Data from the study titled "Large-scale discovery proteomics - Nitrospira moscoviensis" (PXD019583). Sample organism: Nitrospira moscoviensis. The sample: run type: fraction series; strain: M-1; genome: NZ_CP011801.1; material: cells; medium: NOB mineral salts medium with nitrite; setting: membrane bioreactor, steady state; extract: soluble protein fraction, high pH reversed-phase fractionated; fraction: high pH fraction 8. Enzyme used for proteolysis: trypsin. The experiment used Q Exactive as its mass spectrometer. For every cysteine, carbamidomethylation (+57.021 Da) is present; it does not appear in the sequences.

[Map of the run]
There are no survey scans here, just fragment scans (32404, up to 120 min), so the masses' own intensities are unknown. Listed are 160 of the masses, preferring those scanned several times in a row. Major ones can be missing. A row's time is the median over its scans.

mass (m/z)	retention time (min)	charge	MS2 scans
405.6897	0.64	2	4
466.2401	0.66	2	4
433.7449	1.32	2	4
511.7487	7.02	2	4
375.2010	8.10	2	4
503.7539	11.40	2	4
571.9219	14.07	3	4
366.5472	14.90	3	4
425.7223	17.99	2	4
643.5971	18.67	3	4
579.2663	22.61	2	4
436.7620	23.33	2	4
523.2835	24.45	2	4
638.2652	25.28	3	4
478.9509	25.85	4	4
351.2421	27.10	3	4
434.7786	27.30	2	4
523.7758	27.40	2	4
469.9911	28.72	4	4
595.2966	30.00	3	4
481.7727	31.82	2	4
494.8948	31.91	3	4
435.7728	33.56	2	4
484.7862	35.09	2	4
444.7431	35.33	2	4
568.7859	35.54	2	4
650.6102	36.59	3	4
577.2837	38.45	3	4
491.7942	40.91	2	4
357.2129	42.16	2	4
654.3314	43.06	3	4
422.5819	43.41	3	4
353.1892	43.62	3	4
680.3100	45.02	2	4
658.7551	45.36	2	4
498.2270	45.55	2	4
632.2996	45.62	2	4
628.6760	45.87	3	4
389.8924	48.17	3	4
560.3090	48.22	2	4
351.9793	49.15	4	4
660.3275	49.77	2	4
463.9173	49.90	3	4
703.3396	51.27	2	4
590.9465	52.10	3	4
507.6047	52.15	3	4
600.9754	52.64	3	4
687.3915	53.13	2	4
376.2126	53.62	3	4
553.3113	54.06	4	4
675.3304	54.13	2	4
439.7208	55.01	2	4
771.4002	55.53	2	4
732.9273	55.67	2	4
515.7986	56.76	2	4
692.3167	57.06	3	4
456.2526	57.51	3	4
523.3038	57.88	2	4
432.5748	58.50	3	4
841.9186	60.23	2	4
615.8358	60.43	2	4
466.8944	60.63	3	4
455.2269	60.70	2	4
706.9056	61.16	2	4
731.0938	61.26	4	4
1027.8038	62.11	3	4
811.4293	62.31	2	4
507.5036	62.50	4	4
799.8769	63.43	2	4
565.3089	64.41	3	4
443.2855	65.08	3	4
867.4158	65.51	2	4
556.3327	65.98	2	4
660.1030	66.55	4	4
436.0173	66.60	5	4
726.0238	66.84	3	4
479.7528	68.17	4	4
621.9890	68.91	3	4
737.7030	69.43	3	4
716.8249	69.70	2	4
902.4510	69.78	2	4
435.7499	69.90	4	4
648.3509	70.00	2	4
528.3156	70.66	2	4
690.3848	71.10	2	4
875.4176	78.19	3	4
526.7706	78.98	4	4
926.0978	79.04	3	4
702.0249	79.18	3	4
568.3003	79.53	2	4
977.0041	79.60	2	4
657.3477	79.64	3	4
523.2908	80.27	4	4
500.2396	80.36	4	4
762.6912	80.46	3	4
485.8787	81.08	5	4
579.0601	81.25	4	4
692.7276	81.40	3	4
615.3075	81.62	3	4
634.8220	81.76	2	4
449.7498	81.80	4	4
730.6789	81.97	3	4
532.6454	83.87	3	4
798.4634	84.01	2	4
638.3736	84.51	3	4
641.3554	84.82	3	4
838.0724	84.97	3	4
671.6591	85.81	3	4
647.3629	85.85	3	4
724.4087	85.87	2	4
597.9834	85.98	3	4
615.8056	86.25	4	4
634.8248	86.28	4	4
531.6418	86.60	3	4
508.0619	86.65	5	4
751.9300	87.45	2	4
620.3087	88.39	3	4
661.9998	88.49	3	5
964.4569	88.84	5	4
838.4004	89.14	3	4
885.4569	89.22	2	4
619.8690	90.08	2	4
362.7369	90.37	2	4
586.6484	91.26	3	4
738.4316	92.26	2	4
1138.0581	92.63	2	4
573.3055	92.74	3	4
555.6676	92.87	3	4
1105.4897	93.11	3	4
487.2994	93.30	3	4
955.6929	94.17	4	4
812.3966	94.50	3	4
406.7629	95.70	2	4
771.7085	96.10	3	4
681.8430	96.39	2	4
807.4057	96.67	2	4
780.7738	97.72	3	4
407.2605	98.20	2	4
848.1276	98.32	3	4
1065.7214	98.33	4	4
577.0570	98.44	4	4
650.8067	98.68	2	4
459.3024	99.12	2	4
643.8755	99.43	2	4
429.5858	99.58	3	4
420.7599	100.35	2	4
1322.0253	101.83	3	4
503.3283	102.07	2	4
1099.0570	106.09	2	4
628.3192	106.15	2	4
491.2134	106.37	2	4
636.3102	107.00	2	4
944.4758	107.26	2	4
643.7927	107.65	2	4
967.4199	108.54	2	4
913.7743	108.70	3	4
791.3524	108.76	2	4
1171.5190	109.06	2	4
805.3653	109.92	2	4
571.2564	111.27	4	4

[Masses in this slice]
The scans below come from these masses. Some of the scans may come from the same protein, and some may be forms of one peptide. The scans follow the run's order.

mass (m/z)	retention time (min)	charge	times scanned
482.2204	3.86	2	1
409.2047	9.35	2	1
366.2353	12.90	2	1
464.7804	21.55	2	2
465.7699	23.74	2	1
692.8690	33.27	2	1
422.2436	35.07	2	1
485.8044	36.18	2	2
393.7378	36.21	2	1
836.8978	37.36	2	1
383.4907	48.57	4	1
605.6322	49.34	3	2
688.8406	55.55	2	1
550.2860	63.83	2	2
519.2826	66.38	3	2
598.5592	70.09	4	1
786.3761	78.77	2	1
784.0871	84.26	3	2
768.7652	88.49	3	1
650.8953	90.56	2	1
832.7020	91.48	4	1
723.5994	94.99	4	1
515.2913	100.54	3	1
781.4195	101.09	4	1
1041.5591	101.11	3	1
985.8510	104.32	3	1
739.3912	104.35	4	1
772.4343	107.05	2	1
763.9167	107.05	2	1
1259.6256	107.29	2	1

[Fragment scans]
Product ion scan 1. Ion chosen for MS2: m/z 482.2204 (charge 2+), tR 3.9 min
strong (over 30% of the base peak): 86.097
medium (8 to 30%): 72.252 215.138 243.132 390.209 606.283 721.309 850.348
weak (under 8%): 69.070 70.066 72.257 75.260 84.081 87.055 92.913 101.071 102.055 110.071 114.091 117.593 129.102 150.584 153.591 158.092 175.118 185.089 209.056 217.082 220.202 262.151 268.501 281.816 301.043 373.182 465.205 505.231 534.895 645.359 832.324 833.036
Interpreted peaks: {"imm. L/I": 86.097, "imm. Q": 101.071, "imm. E": 102.055, "y1-NH3+": 158.092, "y1+": 175.118, "a2+": 215.138, "internal-DT": 217.082, "b2+": 243.132, "y2+": 262.151, "y3-NH3+": 373.182, "y3+": 390.209, "y4+": 505.231, "y5+": 606.283, "y6+": 721.309, "y7+": 850.348}
Top hit: IEDTDQSR (high)
From: Glutamate--tRNA ligase (gltX, A0A0K2GIC9)

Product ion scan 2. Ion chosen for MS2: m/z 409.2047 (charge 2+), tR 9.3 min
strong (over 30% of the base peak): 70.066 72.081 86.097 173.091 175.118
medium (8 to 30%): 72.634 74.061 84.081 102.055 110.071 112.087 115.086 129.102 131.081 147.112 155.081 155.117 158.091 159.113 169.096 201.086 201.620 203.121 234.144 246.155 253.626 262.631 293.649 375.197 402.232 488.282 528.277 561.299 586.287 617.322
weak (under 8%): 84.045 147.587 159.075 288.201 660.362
Interpreted peaks: {"imm. E-H2O": 84.045, "imm. L/I": 86.097, "imm. E": 102.055, "imm. R-NH3": 112.087, "y1-NH3+": 158.091, "a2+": 173.091, "y1+": 175.118, "b2+": 201.086, "y2+": 246.155, "y3+": 375.197, "y4+": 488.282, "y5+": 617.322}
Top hit: AEELEAR (high)
From: Glutamate--tRNA ligase (gltX, A0A0K2GIC9)

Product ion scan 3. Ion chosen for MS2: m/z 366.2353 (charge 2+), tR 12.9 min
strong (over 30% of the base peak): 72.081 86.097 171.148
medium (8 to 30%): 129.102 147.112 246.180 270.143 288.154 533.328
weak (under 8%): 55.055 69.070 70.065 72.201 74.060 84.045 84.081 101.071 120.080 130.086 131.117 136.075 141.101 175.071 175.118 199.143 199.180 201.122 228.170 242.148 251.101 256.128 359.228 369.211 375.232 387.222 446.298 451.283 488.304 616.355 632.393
Interpreted peaks: {"imm. V": 72.081, "imm. K-NH3": 84.081, "imm. L/I": 86.097, "y1-H2O+": 129.102, "y1-NH3+": 130.086, "y1+": 147.112, "a2+": 171.148, "internal-SS": 175.071, "b2+": 199.143, "internal-SI": 201.122, "y2-H2O+": 228.170, "y2+": 246.180, "internal-SSI-H2O": 270.143, "internal-SSI": 288.154, "internal-VSSI": 387.222, "y4+": 446.298, "y5+": 533.328, "y6+": 632.393}
Top hit: VVSSIVK (high)
From: RNA polymerase, sigma-54 (Sigma N) factor (rpoN, A0A0K2G9L8)

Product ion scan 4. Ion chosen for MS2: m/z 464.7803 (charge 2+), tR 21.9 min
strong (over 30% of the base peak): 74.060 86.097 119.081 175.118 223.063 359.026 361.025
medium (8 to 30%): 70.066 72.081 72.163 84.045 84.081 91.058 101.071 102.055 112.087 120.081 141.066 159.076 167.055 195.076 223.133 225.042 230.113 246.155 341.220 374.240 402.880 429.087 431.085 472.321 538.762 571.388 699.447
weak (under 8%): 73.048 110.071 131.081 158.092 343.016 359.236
Interpreted peaks: {"imm. V": 72.081, "a1+": 74.060, "imm. Q-NH3": 84.045, "imm. L/I": 86.097, "imm. Q": 101.071, "imm. R-NH3": 112.087, "y1-NH3+": 158.092, "y1+": 175.118, "b2+": 230.113, "y2+": 246.155, "y3+": 359.236, "y4+": 472.321, "y5+": 571.388, "y6+": 699.447}
Top hit: TQQVLIAR (high)
From: RNA polymerase, sigma-54 (Sigma N) factor (rpoN, A0A0K2G9L8)

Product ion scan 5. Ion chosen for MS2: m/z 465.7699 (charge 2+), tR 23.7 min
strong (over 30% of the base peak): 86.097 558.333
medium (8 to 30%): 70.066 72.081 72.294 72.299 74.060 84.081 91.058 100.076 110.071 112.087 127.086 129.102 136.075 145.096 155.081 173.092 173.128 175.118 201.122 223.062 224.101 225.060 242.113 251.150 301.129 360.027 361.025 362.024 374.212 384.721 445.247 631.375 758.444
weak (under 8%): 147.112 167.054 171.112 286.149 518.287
Interpreted peaks: {"imm. T": 74.060, "imm. L/I": 86.097, "imm. R-NH3": 112.087, "a2+": 145.096, "b2-H2O+": 155.081, "b2+": 173.092, "internal-SI-CO": 173.128, "y1+": 175.118, "internal-SI": 201.122, "b3-H2O+": 242.113, "y3-NH3+": 286.149, "y4+": 374.212, "y5+": 445.247, "y6+": 558.333, "y8+": 758.444}
Top hit: ATSILAAGAR (high)
From: Uncharacterized protein (NITMOv2_4623, A0A0K2GJG6)

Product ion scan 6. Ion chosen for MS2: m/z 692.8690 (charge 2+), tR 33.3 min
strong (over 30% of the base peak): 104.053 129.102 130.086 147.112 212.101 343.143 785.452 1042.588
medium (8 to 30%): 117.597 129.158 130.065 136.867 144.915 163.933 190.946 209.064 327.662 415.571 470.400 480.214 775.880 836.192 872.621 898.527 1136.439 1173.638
Interpreted peaks: {"imm. M": 104.053, "y1-H2O+": 129.102, "y1-NH3+": 130.086, "y1+": 147.112, "b2+": 212.101, "b3+": 343.143, "y8+": 785.452, "y9+": 898.527, "y11+": 1042.588, "y12+": 1173.638}
Top hit: NPMGSLGSRPGALK (fairly high)
From: RNA polymerase, sigma-54 (Sigma N) factor (rpoN, A0A0K2G9L8)

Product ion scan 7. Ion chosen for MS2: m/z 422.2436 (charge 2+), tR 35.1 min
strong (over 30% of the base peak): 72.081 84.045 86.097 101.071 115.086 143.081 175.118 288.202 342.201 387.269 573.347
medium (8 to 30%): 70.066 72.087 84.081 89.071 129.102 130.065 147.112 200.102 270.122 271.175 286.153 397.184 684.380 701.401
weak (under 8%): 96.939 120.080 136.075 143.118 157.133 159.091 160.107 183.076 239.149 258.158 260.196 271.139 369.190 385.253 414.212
Interpreted peaks: {"imm. V": 72.081, "imm. Q-NH3": 84.045, "imm. L/I": 86.097, "imm. Q": 101.071, "a2+": 115.086, "b2+": 143.081, "imm. W": 159.091, "y1+": 175.118, "internal-AQ": 200.102, "internal-WV-CO": 258.158, "b3+": 271.139, "y2-NH3+": 271.175, "internal-WV": 286.153, "y2+": 288.202, "y3+": 387.269, "internal-QWV": 414.212, "y4+": 573.347, "y5-NH3+": 684.380, "y5+": 701.401}
Top hit: AAQWVIR (high)
From: RNA polymerase, sigma-54 (Sigma N) factor (rpoN, A0A0K2G9L8)

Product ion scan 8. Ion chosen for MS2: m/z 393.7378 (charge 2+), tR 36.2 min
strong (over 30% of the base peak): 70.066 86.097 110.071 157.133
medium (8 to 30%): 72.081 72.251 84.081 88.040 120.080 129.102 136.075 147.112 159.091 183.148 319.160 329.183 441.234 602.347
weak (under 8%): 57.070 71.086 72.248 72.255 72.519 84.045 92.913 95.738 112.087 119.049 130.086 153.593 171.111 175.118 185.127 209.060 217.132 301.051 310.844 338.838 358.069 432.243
Interpreted peaks: {"imm. K-NH3": 84.081, "imm. L/I": 86.097, "imm. D": 88.040, "y1-H2O+": 129.102, "y1-NH3+": 130.086, "y1+": 147.112, "a2+": 157.133, "b2+": 185.127, "y3+": 319.160, "y4+": 432.243, "y6+": 602.347}
Top hit: ALGLLGDK (high)
From: Putative ABC transporter, periplasmic substrate-binding protein, MCE domain-containing (NITMOv2_1751, A0A0K2GB24)

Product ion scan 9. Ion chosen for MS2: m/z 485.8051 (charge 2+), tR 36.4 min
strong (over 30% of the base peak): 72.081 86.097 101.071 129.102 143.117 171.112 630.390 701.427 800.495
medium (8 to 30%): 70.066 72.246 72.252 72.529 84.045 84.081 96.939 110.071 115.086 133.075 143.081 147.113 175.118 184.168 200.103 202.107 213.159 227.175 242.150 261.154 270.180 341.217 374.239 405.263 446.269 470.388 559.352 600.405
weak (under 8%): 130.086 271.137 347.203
Interpreted peaks: {"imm. V": 72.081, "imm. L/I": 86.097, "internal-AA-CO": 115.086, "internal-AA": 143.081, "a2+": 143.117, "b2+": 171.112, "y1+": 175.118, "internal-IV": 213.159, "internal-VAA": 242.150, "b3+": 270.180, "b4+": 341.217, "y3+": 347.203, "y4+": 446.269, "y5+": 559.352, "y6+": 630.390, "y7+": 701.427, "y8+": 800.495}
Top hit: AVVAAIVTAR (high)
From: Uncharacterized protein (NITMOv2_4623, A0A0K2GJG6)

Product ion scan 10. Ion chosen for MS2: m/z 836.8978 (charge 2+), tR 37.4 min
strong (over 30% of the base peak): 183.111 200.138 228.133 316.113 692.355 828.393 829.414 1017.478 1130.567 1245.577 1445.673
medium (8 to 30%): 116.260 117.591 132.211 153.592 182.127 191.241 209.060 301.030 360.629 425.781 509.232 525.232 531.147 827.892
Interpreted peaks: {"a2+": 200.138, "b2+": 228.133, "internal-AED": 316.113, "b5-H2O+": 525.232, "y6+": 692.355, "prec-H2O++": 827.892, "prec-NH3++": 828.393, "y7+": 829.414, "y9+": 1017.478, "y10+": 1130.567, "y11+": 1245.577, "y13+": 1445.673}
Top hit: QVAEDIGMHESTISR (fairly high)
From: RNA polymerase, sigma-54 (Sigma N) factor (rpoN, A0A0K2G9L8)

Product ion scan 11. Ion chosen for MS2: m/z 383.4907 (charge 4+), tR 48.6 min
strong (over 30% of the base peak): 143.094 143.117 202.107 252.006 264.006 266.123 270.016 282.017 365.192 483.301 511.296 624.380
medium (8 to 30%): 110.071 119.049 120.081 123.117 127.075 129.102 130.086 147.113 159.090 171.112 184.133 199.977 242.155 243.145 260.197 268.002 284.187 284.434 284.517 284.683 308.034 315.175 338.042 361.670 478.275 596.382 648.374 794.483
Interpreted peaks: {"imm. H": 110.071, "y1-H2O+": 129.102, "y1-NH3+": 130.086, "y1+": 147.113, "y2+": 260.197, "internal-GAH": 266.123, "y5++": 284.187, "b3+": 315.175, "internal-GAHV": 365.192, "a5+": 483.301, "b5+": 511.296, "a6+": 596.382, "b6+": 624.380, "b8+": 794.483}
Top hit: TGRPVILGIGAHVLK (high)
From: Uncharacterized protein (NITMOv2_4623, A0A0K2GJG6)

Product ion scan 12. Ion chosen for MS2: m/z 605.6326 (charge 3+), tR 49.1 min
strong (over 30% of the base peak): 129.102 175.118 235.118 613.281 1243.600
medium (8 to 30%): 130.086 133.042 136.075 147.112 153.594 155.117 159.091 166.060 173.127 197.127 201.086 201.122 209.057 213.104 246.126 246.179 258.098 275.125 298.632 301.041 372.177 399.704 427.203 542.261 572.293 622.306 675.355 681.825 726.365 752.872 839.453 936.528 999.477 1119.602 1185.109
Interpreted peaks: {"imm. C(cam)": 133.042, "imm. W": 159.091, "a2+": 173.127, "y1+": 175.118, "b2+": 201.122, "internal-PH": 235.118, "internal-HH": 275.125, "y4-NH3++": 298.632, "internal-PHH": 372.177, "b7-H2O++": 399.704, "y3+": 427.203, "b5+": 572.293, "y4+": 613.281, "y9++": 622.306, "y10-H2O++": 681.825, "y5+": 726.365, "y6+": 839.453, "y7+": 999.477, "y9+": 1243.600}
Top hit: LSPHHPFCIIWHDR (high)
From: DHHA1 domain-containing protein (NITMOv2_4288, A0A0K2GI92)

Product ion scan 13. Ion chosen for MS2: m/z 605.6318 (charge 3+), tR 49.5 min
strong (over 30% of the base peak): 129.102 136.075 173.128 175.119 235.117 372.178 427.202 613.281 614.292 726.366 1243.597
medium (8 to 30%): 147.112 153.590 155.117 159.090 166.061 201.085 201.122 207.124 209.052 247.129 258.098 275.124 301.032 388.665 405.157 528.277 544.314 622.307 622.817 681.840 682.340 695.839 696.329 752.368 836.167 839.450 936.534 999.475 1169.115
The same precursor as scan 12 and at about the same time. Shared peaks include that scan's y1+, y3+, y4+, y5+, y6+, y7+, y9+ and y9++.
Interpreted peaks: {"imm. W": 159.090, "a2+": 173.128, "y1+": 175.119, "b2+": 201.122, "internal-PHH": 372.178, "internal-PFC": 405.157, "y3+": 427.202, "y4+": 613.281, "y9++": 622.307, "y5+": 726.366, "y6+": 839.450, "y7+": 999.475, "y9+": 1243.597}
Top hit: LSPHHPFCIIWHDR (high)
From: DHHA1 domain-containing protein (NITMOv2_4288, A0A0K2GI92)

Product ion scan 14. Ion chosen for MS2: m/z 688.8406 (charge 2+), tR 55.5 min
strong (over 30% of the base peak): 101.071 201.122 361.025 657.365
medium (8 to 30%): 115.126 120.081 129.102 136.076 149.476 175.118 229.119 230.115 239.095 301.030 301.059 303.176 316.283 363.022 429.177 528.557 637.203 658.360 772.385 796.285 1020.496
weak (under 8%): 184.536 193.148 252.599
Interpreted peaks: {"imm. Q": 101.071, "imm. F": 120.081, "y1+": 175.118, "a2+": 201.122, "b2+": 229.119, "internal-QT": 230.115, "y3+": 303.176, "y7+": 657.365, "y8+": 772.385, "y10+": 1020.496}
Top hit: DIQTFDPTGVGAR (high)
From: RNA polymerase, sigma-54 (Sigma N) factor (rpoN, A0A0K2G9L8)

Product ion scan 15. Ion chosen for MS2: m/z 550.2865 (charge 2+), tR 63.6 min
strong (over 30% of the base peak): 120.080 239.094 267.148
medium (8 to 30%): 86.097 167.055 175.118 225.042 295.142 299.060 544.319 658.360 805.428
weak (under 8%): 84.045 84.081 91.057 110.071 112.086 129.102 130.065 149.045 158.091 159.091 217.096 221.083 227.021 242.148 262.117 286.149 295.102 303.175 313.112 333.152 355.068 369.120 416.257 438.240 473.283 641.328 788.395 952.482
Interpreted peaks: {"imm. Q-NH3": 84.045, "imm. L/I": 86.097, "imm. R-NH3": 112.086, "imm. F": 120.080, "y1-NH3+": 158.091, "y1+": 175.118, "internal-LQ": 242.148, "internal-FN": 262.117, "a2+": 267.148, "y2-NH3+": 286.149, "b2+": 295.142, "y2+": 303.175, "internal-FNA": 333.152, "y3+": 416.257, "y4+": 473.283, "y5+": 544.319, "y6-NH3+": 641.328, "y6+": 658.360, "y7-NH3+": 788.395, "y7+": 805.428}
Top hit: FFFNAGLQR (high)
From: RNA polymerase, sigma-54 (Sigma N) factor (rpoN, A0A0K2G9L8)

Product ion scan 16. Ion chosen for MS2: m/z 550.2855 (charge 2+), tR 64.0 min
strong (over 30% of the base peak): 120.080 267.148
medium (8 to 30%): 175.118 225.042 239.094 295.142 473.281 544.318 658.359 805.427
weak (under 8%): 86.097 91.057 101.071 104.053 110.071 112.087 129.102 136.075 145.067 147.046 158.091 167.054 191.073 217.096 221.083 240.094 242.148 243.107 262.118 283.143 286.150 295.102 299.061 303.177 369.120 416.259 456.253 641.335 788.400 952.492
Same precursor as scan 15 and at about the same time. Recurring here: that scan's b2+, y1+, y2+, y3+, y4+, y5+, y6+ and y7+.
Interpreted peaks: {"imm. L/I": 86.097, "imm. Q": 101.071, "imm. R-NH3": 112.087, "imm. F": 120.080, "y1-NH3+": 158.091, "y1+": 175.118, "internal-LQ": 242.148, "internal-NAG": 243.107, "internal-FN": 262.118, "a2+": 267.148, "y2-NH3+": 286.150, "b2+": 295.142, "y2+": 303.177, "y3+": 416.259, "y4-NH3+": 456.253, "y4+": 473.281, "y5+": 544.318, "y6-NH3+": 641.335, "y6+": 658.359, "y7-NH3+": 788.400, "y7+": 805.427, "y8+": 952.492}
Top hit: FFFNAGLQR (high)
From: RNA polymerase, sigma-54 (Sigma N) factor (rpoN, A0A0K2G9L8)

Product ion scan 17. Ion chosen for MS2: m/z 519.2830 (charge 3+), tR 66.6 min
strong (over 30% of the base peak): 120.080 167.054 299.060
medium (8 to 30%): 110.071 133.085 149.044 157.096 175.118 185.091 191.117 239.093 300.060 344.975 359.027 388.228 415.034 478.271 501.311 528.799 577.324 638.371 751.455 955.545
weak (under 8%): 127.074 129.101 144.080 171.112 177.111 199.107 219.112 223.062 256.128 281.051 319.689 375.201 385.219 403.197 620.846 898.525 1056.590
Interpreted peaks: {"imm. H": 110.071, "imm. F": 120.080, "internal-GV-CO": 129.101, "internal-GV": 157.096, "internal-IG": 171.112, "y1+": 175.118, "internal-PS": 185.091, "a2+": 191.117, "internal-PT": 199.107, "b2+": 219.112, "internal-APS": 256.128, "y6++": 319.689, "a4+": 375.201, "y4+": 388.228, "b4+": 403.197, "y9++": 478.271, "y5+": 501.311, "y10++": 528.799, "y11++": 577.324, "y12++": 620.846, "y6+": 638.371, "y7+": 751.455, "y8+": 898.525, "y9+": 955.545, "y10+": 1056.590}
Top hit: FAPSPTGFLHIGGVR (high)
From: Glutamate--tRNA ligase (gltX, A0A0K2GIC9)

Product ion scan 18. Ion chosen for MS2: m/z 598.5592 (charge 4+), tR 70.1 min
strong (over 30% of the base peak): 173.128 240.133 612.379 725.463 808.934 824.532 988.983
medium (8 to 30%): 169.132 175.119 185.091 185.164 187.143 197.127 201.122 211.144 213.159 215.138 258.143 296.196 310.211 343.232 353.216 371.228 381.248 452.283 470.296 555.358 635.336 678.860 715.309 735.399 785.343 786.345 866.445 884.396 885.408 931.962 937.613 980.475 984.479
Interpreted peaks: {"y1+": 175.119, "a2+": 187.143, "b2-H2O+": 197.127, "b2+": 215.138, "y10++": 635.336, "y11++": 678.860, "y12++": 735.399, "y13++": 808.934, "y14++": 866.445, "y15++": 931.962, "y16-NH3++": 980.475, "y16++": 988.983}
Top hit: ITTVNMDFLSHYRPQTNVVR (fairly high)
From: Uncharacterized protein (NITMOv2_4623, A0A0K2GJG6)
Likely interfering peptide: ASVLVLGPLVAR (2+, m/z 597.88): b3+ 258.143, b4+ 371.228, b5+ 470.296, y5+ 555.358, y6+ 612.379, y7+ 725.463, y8+ 824.532, y9+ 937.613

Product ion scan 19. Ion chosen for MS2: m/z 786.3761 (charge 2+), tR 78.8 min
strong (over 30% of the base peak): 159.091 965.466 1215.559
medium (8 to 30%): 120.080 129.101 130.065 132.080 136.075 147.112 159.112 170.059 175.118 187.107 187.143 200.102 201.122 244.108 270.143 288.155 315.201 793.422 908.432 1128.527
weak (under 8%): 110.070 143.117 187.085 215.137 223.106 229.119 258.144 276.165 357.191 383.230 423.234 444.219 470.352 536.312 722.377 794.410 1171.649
Interpreted peaks: {"imm. F": 120.080, "imm. Y": 136.075, "a2+": 143.117, "imm. W": 159.091, "y1+": 175.118, "internal-GW": 244.108, "y2+": 276.165, "b3+": 357.191, "y3+": 423.234, "b4+": 444.219, "y4+": 536.312, "y6+": 793.422, "y7+": 908.432, "y8+": 965.466, "y9+": 1128.527, "y10+": 1215.559}
Top hit: LGWSYGDQELFTR (high)
From: Glutamate--tRNA ligase (gltX, A0A0K2GIC9)

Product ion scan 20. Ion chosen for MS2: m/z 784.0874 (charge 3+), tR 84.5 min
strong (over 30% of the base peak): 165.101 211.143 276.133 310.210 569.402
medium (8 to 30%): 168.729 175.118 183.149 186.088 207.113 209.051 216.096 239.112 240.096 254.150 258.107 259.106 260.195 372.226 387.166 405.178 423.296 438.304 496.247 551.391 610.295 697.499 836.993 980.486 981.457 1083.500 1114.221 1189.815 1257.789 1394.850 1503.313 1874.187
Interpreted peaks: {"b2-NH3+": 259.106, "y2+": 260.195, "b2+": 276.133, "internal-PLV": 310.210, "b3-H2O+": 387.166, "b3+": 405.178, "internal-PLVL": 423.296, "internal-KPLV": 438.304, "y5+": 569.402, "y6+": 697.499, "y11+": 1257.789, "y12+": 1394.850}
Top hit: FQEQFFEHGVQYLKPLVLK (fairly high)
From: RNA polymerase, sigma-54 (Sigma N) factor (rpoN, A0A0K2G9L8)

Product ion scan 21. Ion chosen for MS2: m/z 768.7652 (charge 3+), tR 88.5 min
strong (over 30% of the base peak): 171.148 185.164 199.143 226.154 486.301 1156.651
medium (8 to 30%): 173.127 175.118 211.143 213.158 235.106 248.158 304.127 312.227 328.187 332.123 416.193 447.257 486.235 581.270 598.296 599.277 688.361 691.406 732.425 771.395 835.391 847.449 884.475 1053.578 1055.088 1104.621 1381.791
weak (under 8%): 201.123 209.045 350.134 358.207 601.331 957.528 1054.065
Interpreted peaks: {"a2+": 171.148, "b2+": 199.143, "y2+": 248.158, "b3+": 312.227, "internal-IVD": 328.187, "internal-DFS-H2O": 332.123, "internal-DFS": 350.134, "y3-H2O+": 358.207, "y4+": 447.257, "y13++": 691.406, "y7+": 732.425, "y8+": 847.449, "y19++": 1053.578, "y11+": 1156.651, "y13+": 1381.791}
Top hit: VVIVDFSYPKPVLDTLAAQTK (fairly high)
From: DHHA1 domain-containing protein (NITMOv2_4288, A0A0K2GI92)

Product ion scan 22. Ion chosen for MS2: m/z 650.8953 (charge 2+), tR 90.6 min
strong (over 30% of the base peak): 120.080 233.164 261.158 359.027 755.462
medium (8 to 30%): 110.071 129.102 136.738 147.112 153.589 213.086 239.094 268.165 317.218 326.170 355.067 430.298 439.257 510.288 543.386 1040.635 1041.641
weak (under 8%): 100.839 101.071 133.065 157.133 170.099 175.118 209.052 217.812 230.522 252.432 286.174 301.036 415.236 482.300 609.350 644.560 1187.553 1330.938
Interpreted peaks: {"imm. F": 120.080, "y1-H2O+": 129.102, "y1+": 147.112, "internal-PD": 213.086, "a2+": 233.164, "b2+": 261.158, "internal-LAT-H2O": 268.165, "internal-LAT": 286.174, "y3+": 317.218, "internal-LPD": 326.170, "b4-H2O+": 415.236, "y4+": 430.298, "internal-PDILA": 510.288, "y5+": 543.386, "y7+": 755.462, "y10+": 1040.635, "y10+ M+1": 1041.641}
Top hit: FLATLPDILAVK (high)
From: Uncharacterized protein (NITMOv2_4623, A0A0K2GJG6)

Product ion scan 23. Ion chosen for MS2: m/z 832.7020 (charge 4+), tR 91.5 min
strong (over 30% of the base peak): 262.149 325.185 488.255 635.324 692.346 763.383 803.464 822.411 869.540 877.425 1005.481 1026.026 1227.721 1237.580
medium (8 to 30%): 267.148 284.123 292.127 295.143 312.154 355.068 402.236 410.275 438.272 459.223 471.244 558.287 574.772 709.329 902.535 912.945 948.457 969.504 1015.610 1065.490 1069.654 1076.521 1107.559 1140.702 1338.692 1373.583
Interpreted peaks: {"y7++": 402.236, "b4+": 471.244, "y7+": 803.464, "y8+": 902.535, "y9+": 1015.610, "b18++": 1026.026, "b19++": 1107.559}
Top hit: IIEDLEPKPGRPFTNTQNYVIVPDVFVVK (low)
From: RNA polymerase, sigma-54 (Sigma N) factor (rpoN, A0A0K2G9L8), if the peptide is right
Likely interfering peptide: LPNISASIPQLVATIK (2+, m/z 833.00): b3+ 325.185, b4+ 438.272, y8+ 869.540, y10+ 1069.654, y11+ 1140.702, y12+ 1227.721

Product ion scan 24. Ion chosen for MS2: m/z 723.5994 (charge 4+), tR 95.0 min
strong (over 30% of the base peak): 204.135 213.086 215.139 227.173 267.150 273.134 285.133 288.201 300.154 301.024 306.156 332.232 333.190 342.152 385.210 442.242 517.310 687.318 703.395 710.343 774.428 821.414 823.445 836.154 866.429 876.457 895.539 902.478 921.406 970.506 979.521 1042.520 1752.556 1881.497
Interpreted peaks: {"b2+": 285.133, "b6++": 306.156, "y2+": 333.190, "b3+": 342.152, "internal-AWAI": 442.242, "y4+": 517.310, "y5+": 703.395, "y6+": 774.428, "b8+": 823.445, "y8+": 902.478, "b17++": 921.406}
Top hit: FHGAPTLVLYHADCSDGFGAAWAIWK as its M+1 isotope (fairly high)
From: DHHA1 domain-containing protein (NITMOv2_4288, A0A0K2GI92)

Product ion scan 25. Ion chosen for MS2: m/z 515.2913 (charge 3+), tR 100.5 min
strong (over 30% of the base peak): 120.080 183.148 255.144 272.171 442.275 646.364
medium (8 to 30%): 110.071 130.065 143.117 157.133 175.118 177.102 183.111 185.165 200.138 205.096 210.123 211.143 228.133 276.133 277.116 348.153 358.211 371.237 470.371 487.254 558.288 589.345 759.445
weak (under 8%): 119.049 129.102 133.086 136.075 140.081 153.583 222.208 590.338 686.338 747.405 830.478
Interpreted peaks: {"imm. F": 120.080, "y1+": 175.118, "internal-GF-CO": 177.102, "internal-PI-CO": 183.148, "a2+": 200.138, "internal-GF": 205.096, "b2-H2O+": 210.123, "internal-PI": 211.143, "b2+": 228.133, "y2-NH3+": 255.144, "y2+": 272.171, "internal-GFA": 276.133, "internal-FE": 277.116, "internal-FEA": 348.153, "internal-PIF": 358.211, "y3+": 371.237, "y4+": 442.275, "internal-PIFE": 487.254, "internal-PIFEA": 558.288, "y5+": 589.345, "y6+": 646.364, "y7+": 759.445, "y8+": 830.478}
Top hit: QVPIFEALGFAVPR (high)
From: Glutamate--tRNA ligase (gltX, A0A0K2GIC9)

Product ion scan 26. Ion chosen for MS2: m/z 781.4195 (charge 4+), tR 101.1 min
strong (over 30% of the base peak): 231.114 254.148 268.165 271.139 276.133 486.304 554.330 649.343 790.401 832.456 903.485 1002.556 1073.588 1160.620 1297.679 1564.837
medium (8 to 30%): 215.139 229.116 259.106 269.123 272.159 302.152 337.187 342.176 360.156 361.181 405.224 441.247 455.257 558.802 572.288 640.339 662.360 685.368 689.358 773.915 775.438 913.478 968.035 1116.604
Interpreted peaks: {"internal-TI": 215.139, "internal-VE": 229.116, "internal-VM": 231.114, "internal-GTI-H2O": 254.148, "internal-VPA": 268.165, "internal-AAQ": 271.139, "internal-GTI": 272.159, "internal-FQ": 276.133, "internal-AVM": 302.152, "internal-AAQA": 342.176, "internal-MVE": 360.156, "y3+": 361.181, "internal-PAVH": 405.224, "b5+": 455.257, "b6+": 554.330, "y12-H2O++": 640.339, "y12++": 649.343, "b7+": 685.368, "y6+": 689.358, "y15-H2O++": 773.915, "y7+": 790.401, "y16++": 832.456, "y8+": 903.485, "b9+": 913.478, "y19++": 968.035, "y9+": 1002.556, "y10+": 1073.588, "y11+": 1160.620, "y12+": 1297.679, "y15+": 1564.837}
Top hit: LAAQAVMVEFQGTIVPAVHSAVLTSQIGER (high)
From: DHHA1 domain-containing protein (NITMOv2_4288, A0A0K2GI92)

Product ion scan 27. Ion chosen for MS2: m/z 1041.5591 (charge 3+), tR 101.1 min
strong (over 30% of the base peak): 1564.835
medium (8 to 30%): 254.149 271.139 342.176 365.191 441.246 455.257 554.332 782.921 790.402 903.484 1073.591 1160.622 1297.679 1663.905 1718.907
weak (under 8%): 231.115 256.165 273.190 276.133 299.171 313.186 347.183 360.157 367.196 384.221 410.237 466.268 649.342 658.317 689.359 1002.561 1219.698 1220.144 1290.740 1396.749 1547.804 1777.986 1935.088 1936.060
Same neutral mass as scan 26, at another charge and at about the same time. Shared peaks include that scan's y7+, y8+, y9+, y10+, y11+, y12+, y12++ and y15+.
Interpreted peaks: {"internal-VM": 231.115, "b3+": 256.165, "internal-AAQ": 271.139, "internal-FQ": 276.133, "internal-QAV": 299.171, "internal-AAQA": 342.176, "internal-MVE": 360.157, "b4-NH3+": 367.196, "b4+": 384.221, "b5+": 455.257, "b6+": 554.332, "y12++": 649.342, "y6+": 689.359, "y15++": 782.921, "y7+": 790.402, "y8+": 903.484, "y9+": 1002.561, "y10+": 1073.591, "y11+": 1160.622, "y12+": 1297.679, "y13+": 1396.749, "y15-NH3+": 1547.804, "y15+": 1564.835, "y16+": 1663.905}
Top hit: LAAQAVMVEFQGTIVPAVHSAVLTSQIGER (high)
From: DHHA1 domain-containing protein (NITMOv2_4288, A0A0K2GI92)

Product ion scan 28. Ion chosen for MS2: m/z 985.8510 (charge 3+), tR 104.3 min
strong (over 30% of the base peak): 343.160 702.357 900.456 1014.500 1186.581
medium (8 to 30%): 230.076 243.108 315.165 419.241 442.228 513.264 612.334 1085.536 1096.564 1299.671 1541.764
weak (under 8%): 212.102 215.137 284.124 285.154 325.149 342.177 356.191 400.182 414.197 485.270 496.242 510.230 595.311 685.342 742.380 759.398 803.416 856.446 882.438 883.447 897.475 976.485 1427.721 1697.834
Interpreted peaks: {"internal-NP": 212.102, "internal-LT": 215.137, "b2+": 230.076, "internal-NQ": 243.108, "internal-PGE": 284.124, "internal-GVQ": 285.154, "a3+": 315.165, "b3-H2O+": 325.149, "internal-VNQ": 342.177, "b3+": 343.160, "internal-NQI": 356.191, "y3+": 419.241, "b4+": 442.228, "a5+": 485.270, "b5-NH3+": 496.242, "b5+": 513.264, "b6-NH3+": 595.311, "b6+": 612.334, "y6+": 702.357, "b7-NH3+": 742.380, "b7+": 759.398, "y8-H2O+": 882.438, "y8-H2O+ M+1": 883.447, "y8+": 900.456, "y9+": 1014.500, "y10+": 1085.536, "y11+": 1186.581, "y12+": 1299.671, "y13+": 1427.721, "y14+": 1541.764}
Top hit: NDLVAVFLTGVQGVNQITANPTPGEMLR as its M+1 isotope (high)
From: DUF4331 domain-containing protein (NITMOv2_0564, A0A0K2G7U3)

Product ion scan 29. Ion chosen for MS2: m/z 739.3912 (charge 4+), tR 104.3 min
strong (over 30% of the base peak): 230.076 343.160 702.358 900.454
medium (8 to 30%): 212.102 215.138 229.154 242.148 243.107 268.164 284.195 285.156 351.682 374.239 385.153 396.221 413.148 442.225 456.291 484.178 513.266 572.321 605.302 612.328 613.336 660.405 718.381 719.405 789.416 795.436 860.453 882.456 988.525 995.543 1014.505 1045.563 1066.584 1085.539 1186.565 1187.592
Interpreted peaks: {"internal-NP": 212.102, "internal-LT": 215.138, "b2+": 230.076, "internal-QI": 242.148, "internal-NQ": 243.107, "internal-LVA": 284.195, "internal-GVQ": 285.156, "b3+": 343.160, "y6++": 351.682, "b4+": 442.225, "b5+": 513.266, "y5+": 605.302, "b6+": 612.328, "y6+": 702.358, "y8-H2O+": 882.456, "y8+": 900.454, "y9+": 1014.505, "y10+": 1085.539, "y11+": 1186.565}
Top hit: NDLVAVFLTGVQGVNQITANPTPGEMLR (fairly high)
From: DUF4331 domain-containing protein (NITMOv2_0564, A0A0K2G7U3)

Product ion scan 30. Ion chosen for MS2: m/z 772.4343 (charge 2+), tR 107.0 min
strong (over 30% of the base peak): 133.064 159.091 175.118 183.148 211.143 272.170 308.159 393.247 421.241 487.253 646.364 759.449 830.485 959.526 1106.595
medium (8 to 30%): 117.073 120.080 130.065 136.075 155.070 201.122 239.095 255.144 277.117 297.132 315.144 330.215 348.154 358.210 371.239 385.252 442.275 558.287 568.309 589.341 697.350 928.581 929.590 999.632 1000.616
The same neutral mass as scan 25, in a different charge state, but 7 min later. The peaks in common include scan 25's y1+, y2+, y3+, y4+, y5+, y6+, y7+ and y8+.
Interpreted peaks: {"imm. F": 120.080, "y1+": 175.118, "internal-PI-CO": 183.148, "internal-PI": 211.143, "y2-NH3+": 255.144, "y2+": 272.170, "internal-FE": 277.117, "b3-NH3+": 308.159, "internal-FEA": 348.154, "internal-PIF": 358.210, "y3+": 371.239, "b4-NH3+": 421.241, "y4+": 442.275, "internal-PIFE": 487.253, "internal-PIFEA": 558.287, "b5-NH3+": 568.309, "y5+": 589.341, "y6+": 646.364, "b6-NH3+": 697.350, "y7+": 759.449, "y8+": 830.485, "y9+": 959.526, "y10+": 1106.595}
Top hit: QVPIFEALGFAVPR (high)
From: Glutamate--tRNA ligase (gltX, A0A0K2GIC9)

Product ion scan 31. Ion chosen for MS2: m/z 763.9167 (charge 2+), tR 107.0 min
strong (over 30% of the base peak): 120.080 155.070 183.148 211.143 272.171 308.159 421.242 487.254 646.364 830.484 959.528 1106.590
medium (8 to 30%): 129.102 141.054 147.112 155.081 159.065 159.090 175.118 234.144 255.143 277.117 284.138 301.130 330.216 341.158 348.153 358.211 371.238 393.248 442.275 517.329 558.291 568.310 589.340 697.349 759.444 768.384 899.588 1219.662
Compared with scan 25, the neutral mass is about 17.03 Da lighter. Shared peaks include scan 25's y1+, y2+, y3+, y4+, y5+, y6+, y7+ and y8+.
Interpreted peaks: {"imm. F": 120.080, "y1+": 175.118, "internal-PI-CO": 183.148, "internal-PI": 211.143, "y2-NH3+": 255.143, "y2+": 272.171, "internal-FE": 277.117, "b3+": 308.159, "internal-FEA": 348.153, "internal-PIF": 358.211, "y3+": 371.238, "a4+": 393.248, "b4+": 421.242, "y4+": 442.275, "internal-PIFE": 487.254, "internal-PIFEA": 558.291, "b5+": 568.310, "y5+": 589.340, "y6+": 646.364, "b6+": 697.349, "y7+": 759.444, "b7+": 768.384, "y8+": 830.484, "y9+": 959.528, "y10+": 1106.590}
Top hit: (-17.03)-QVPIFEALGFAVPR (high)
From: Glutamate--tRNA ligase (gltX, A0A0K2GIC9)

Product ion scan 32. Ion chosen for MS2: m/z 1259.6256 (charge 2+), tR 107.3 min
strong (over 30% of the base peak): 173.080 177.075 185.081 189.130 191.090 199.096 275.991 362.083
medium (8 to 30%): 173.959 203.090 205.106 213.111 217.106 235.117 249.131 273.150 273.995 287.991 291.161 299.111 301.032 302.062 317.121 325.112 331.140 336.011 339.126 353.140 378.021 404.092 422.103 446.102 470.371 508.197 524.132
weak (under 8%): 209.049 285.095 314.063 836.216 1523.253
Interpreted peaks: nothing assigned
Top hit: no peptide assigned

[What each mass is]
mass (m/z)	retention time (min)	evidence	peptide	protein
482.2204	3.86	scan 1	IEDTDQSR	gltX
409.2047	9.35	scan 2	AEELEAR	gltX
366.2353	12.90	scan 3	VVSSIVK	rpoN
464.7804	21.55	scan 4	TQQVLIAR	rpoN
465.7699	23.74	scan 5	ATSILAAGAR	Uncharacterized protein (A0A0K2GJG6)
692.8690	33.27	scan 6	NPMGSLGSRPGALK	rpoN
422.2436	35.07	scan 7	AAQWVIR	rpoN
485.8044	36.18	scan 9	AVVAAIVTAR	Uncharacterized protein (A0A0K2GJG6)
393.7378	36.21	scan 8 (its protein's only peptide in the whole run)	ALGLLGDK	Putative ABC transporter, periplasmic substrate-binding protein, MCE domain-containing (A0A0K2GB24) (rests on one peptide)
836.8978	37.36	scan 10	QVAEDIGMHESTISR	rpoN
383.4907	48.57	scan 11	TGRPVILGIGAHVLK	Uncharacterized protein (A0A0K2GJG6)
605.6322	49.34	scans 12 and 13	LSPHHPFCIIWHDR	DHHA1 domain-containing protein (A0A0K2GI92)
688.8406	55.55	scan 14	DIQTFDPTGVGAR	rpoN
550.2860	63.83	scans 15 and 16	FFFNAGLQR	rpoN
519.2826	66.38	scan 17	FAPSPTGFLHIGGVR	gltX
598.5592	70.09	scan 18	ITTVNMDFLSHYRPQTNVVR	Uncharacterized protein (A0A0K2GJG6)
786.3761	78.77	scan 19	LGWSYGDQELFTR	gltX
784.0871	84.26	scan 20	FQEQFFEHGVQYLKPLVLK	rpoN
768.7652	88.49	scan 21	VVIVDFSYPKPVLDTLAAQTK	DHHA1 domain-containing protein (A0A0K2GI92)
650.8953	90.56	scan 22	FLATLPDILAVK	Uncharacterized protein (A0A0K2GJG6)
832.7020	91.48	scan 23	IIEDLEPKPGRPFTNTQNYVIVPDVFVVK (uncertain)	rpoN, if the peptide is right
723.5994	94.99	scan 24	FHGAPTLVLYHADCSDGFGAAWAIWK as its M+1 isotope	DHHA1 domain-containing protein (A0A0K2GI92)
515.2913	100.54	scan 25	QVPIFEALGFAVPR	gltX
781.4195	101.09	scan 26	LAAQAVMVEFQGTIVPAVHSAVLTSQIGER	DHHA1 domain-containing protein (A0A0K2GI92)
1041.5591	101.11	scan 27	LAAQAVMVEFQGTIVPAVHSAVLTSQIGER	DHHA1 domain-containing protein (A0A0K2GI92)
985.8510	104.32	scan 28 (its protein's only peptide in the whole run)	NDLVAVFLTGVQGVNQITANPTPGEMLR as its M+1 isotope	DUF4331 domain-containing protein (A0A0K2G7U3) (rests on one peptide)
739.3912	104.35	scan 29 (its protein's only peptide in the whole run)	NDLVAVFLTGVQGVNQITANPTPGEMLR	DUF4331 domain-containing protein (A0A0K2G7U3) (rests on one peptide)
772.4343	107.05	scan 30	QVPIFEALGFAVPR	gltX
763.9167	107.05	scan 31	(-17.03)-QVPIFEALGFAVPR	gltX
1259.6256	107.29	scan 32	unknown	-

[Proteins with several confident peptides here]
- Scans 1, 2, 17, 19, 25, 30 and 31: 5 peptides of Glutamate--tRNA ligase (gltX, A0A0K2GIC9). These scans cover residues 8-22, 42-49, 103-109, 210-223 and 267-279 of its 471 residues.
- Scans 3, 4, 6, 7, 10, 14, 15, 16 and 20: 8 peptides of RNA polymerase, sigma-54 (Sigma N) factor (rpoN, A0A0K2G9L8). These scans cover residues 192-204, 220-233, 348-354, 366-406, 424-432 and 473-480 of its 502 residues. Scan 23 may belong here too.
- Scans 5, 9, 11, 18 and 22: 5 peptides of Uncharacterized protein (NITMOv2_4623, A0A0K2GJG6). These scans cover residues 56-67, 71-80, 82-96, 190-199 and 279-298 of its 332 residues.
- Scans 12, 13, 21, 24, 26 and 27: 4 peptides of DHHA1 domain-containing protein (NITMOv2_4288, A0A0K2GI92). These scans cover residues 11-36, 61-81 and 186-229 of its 291 residues.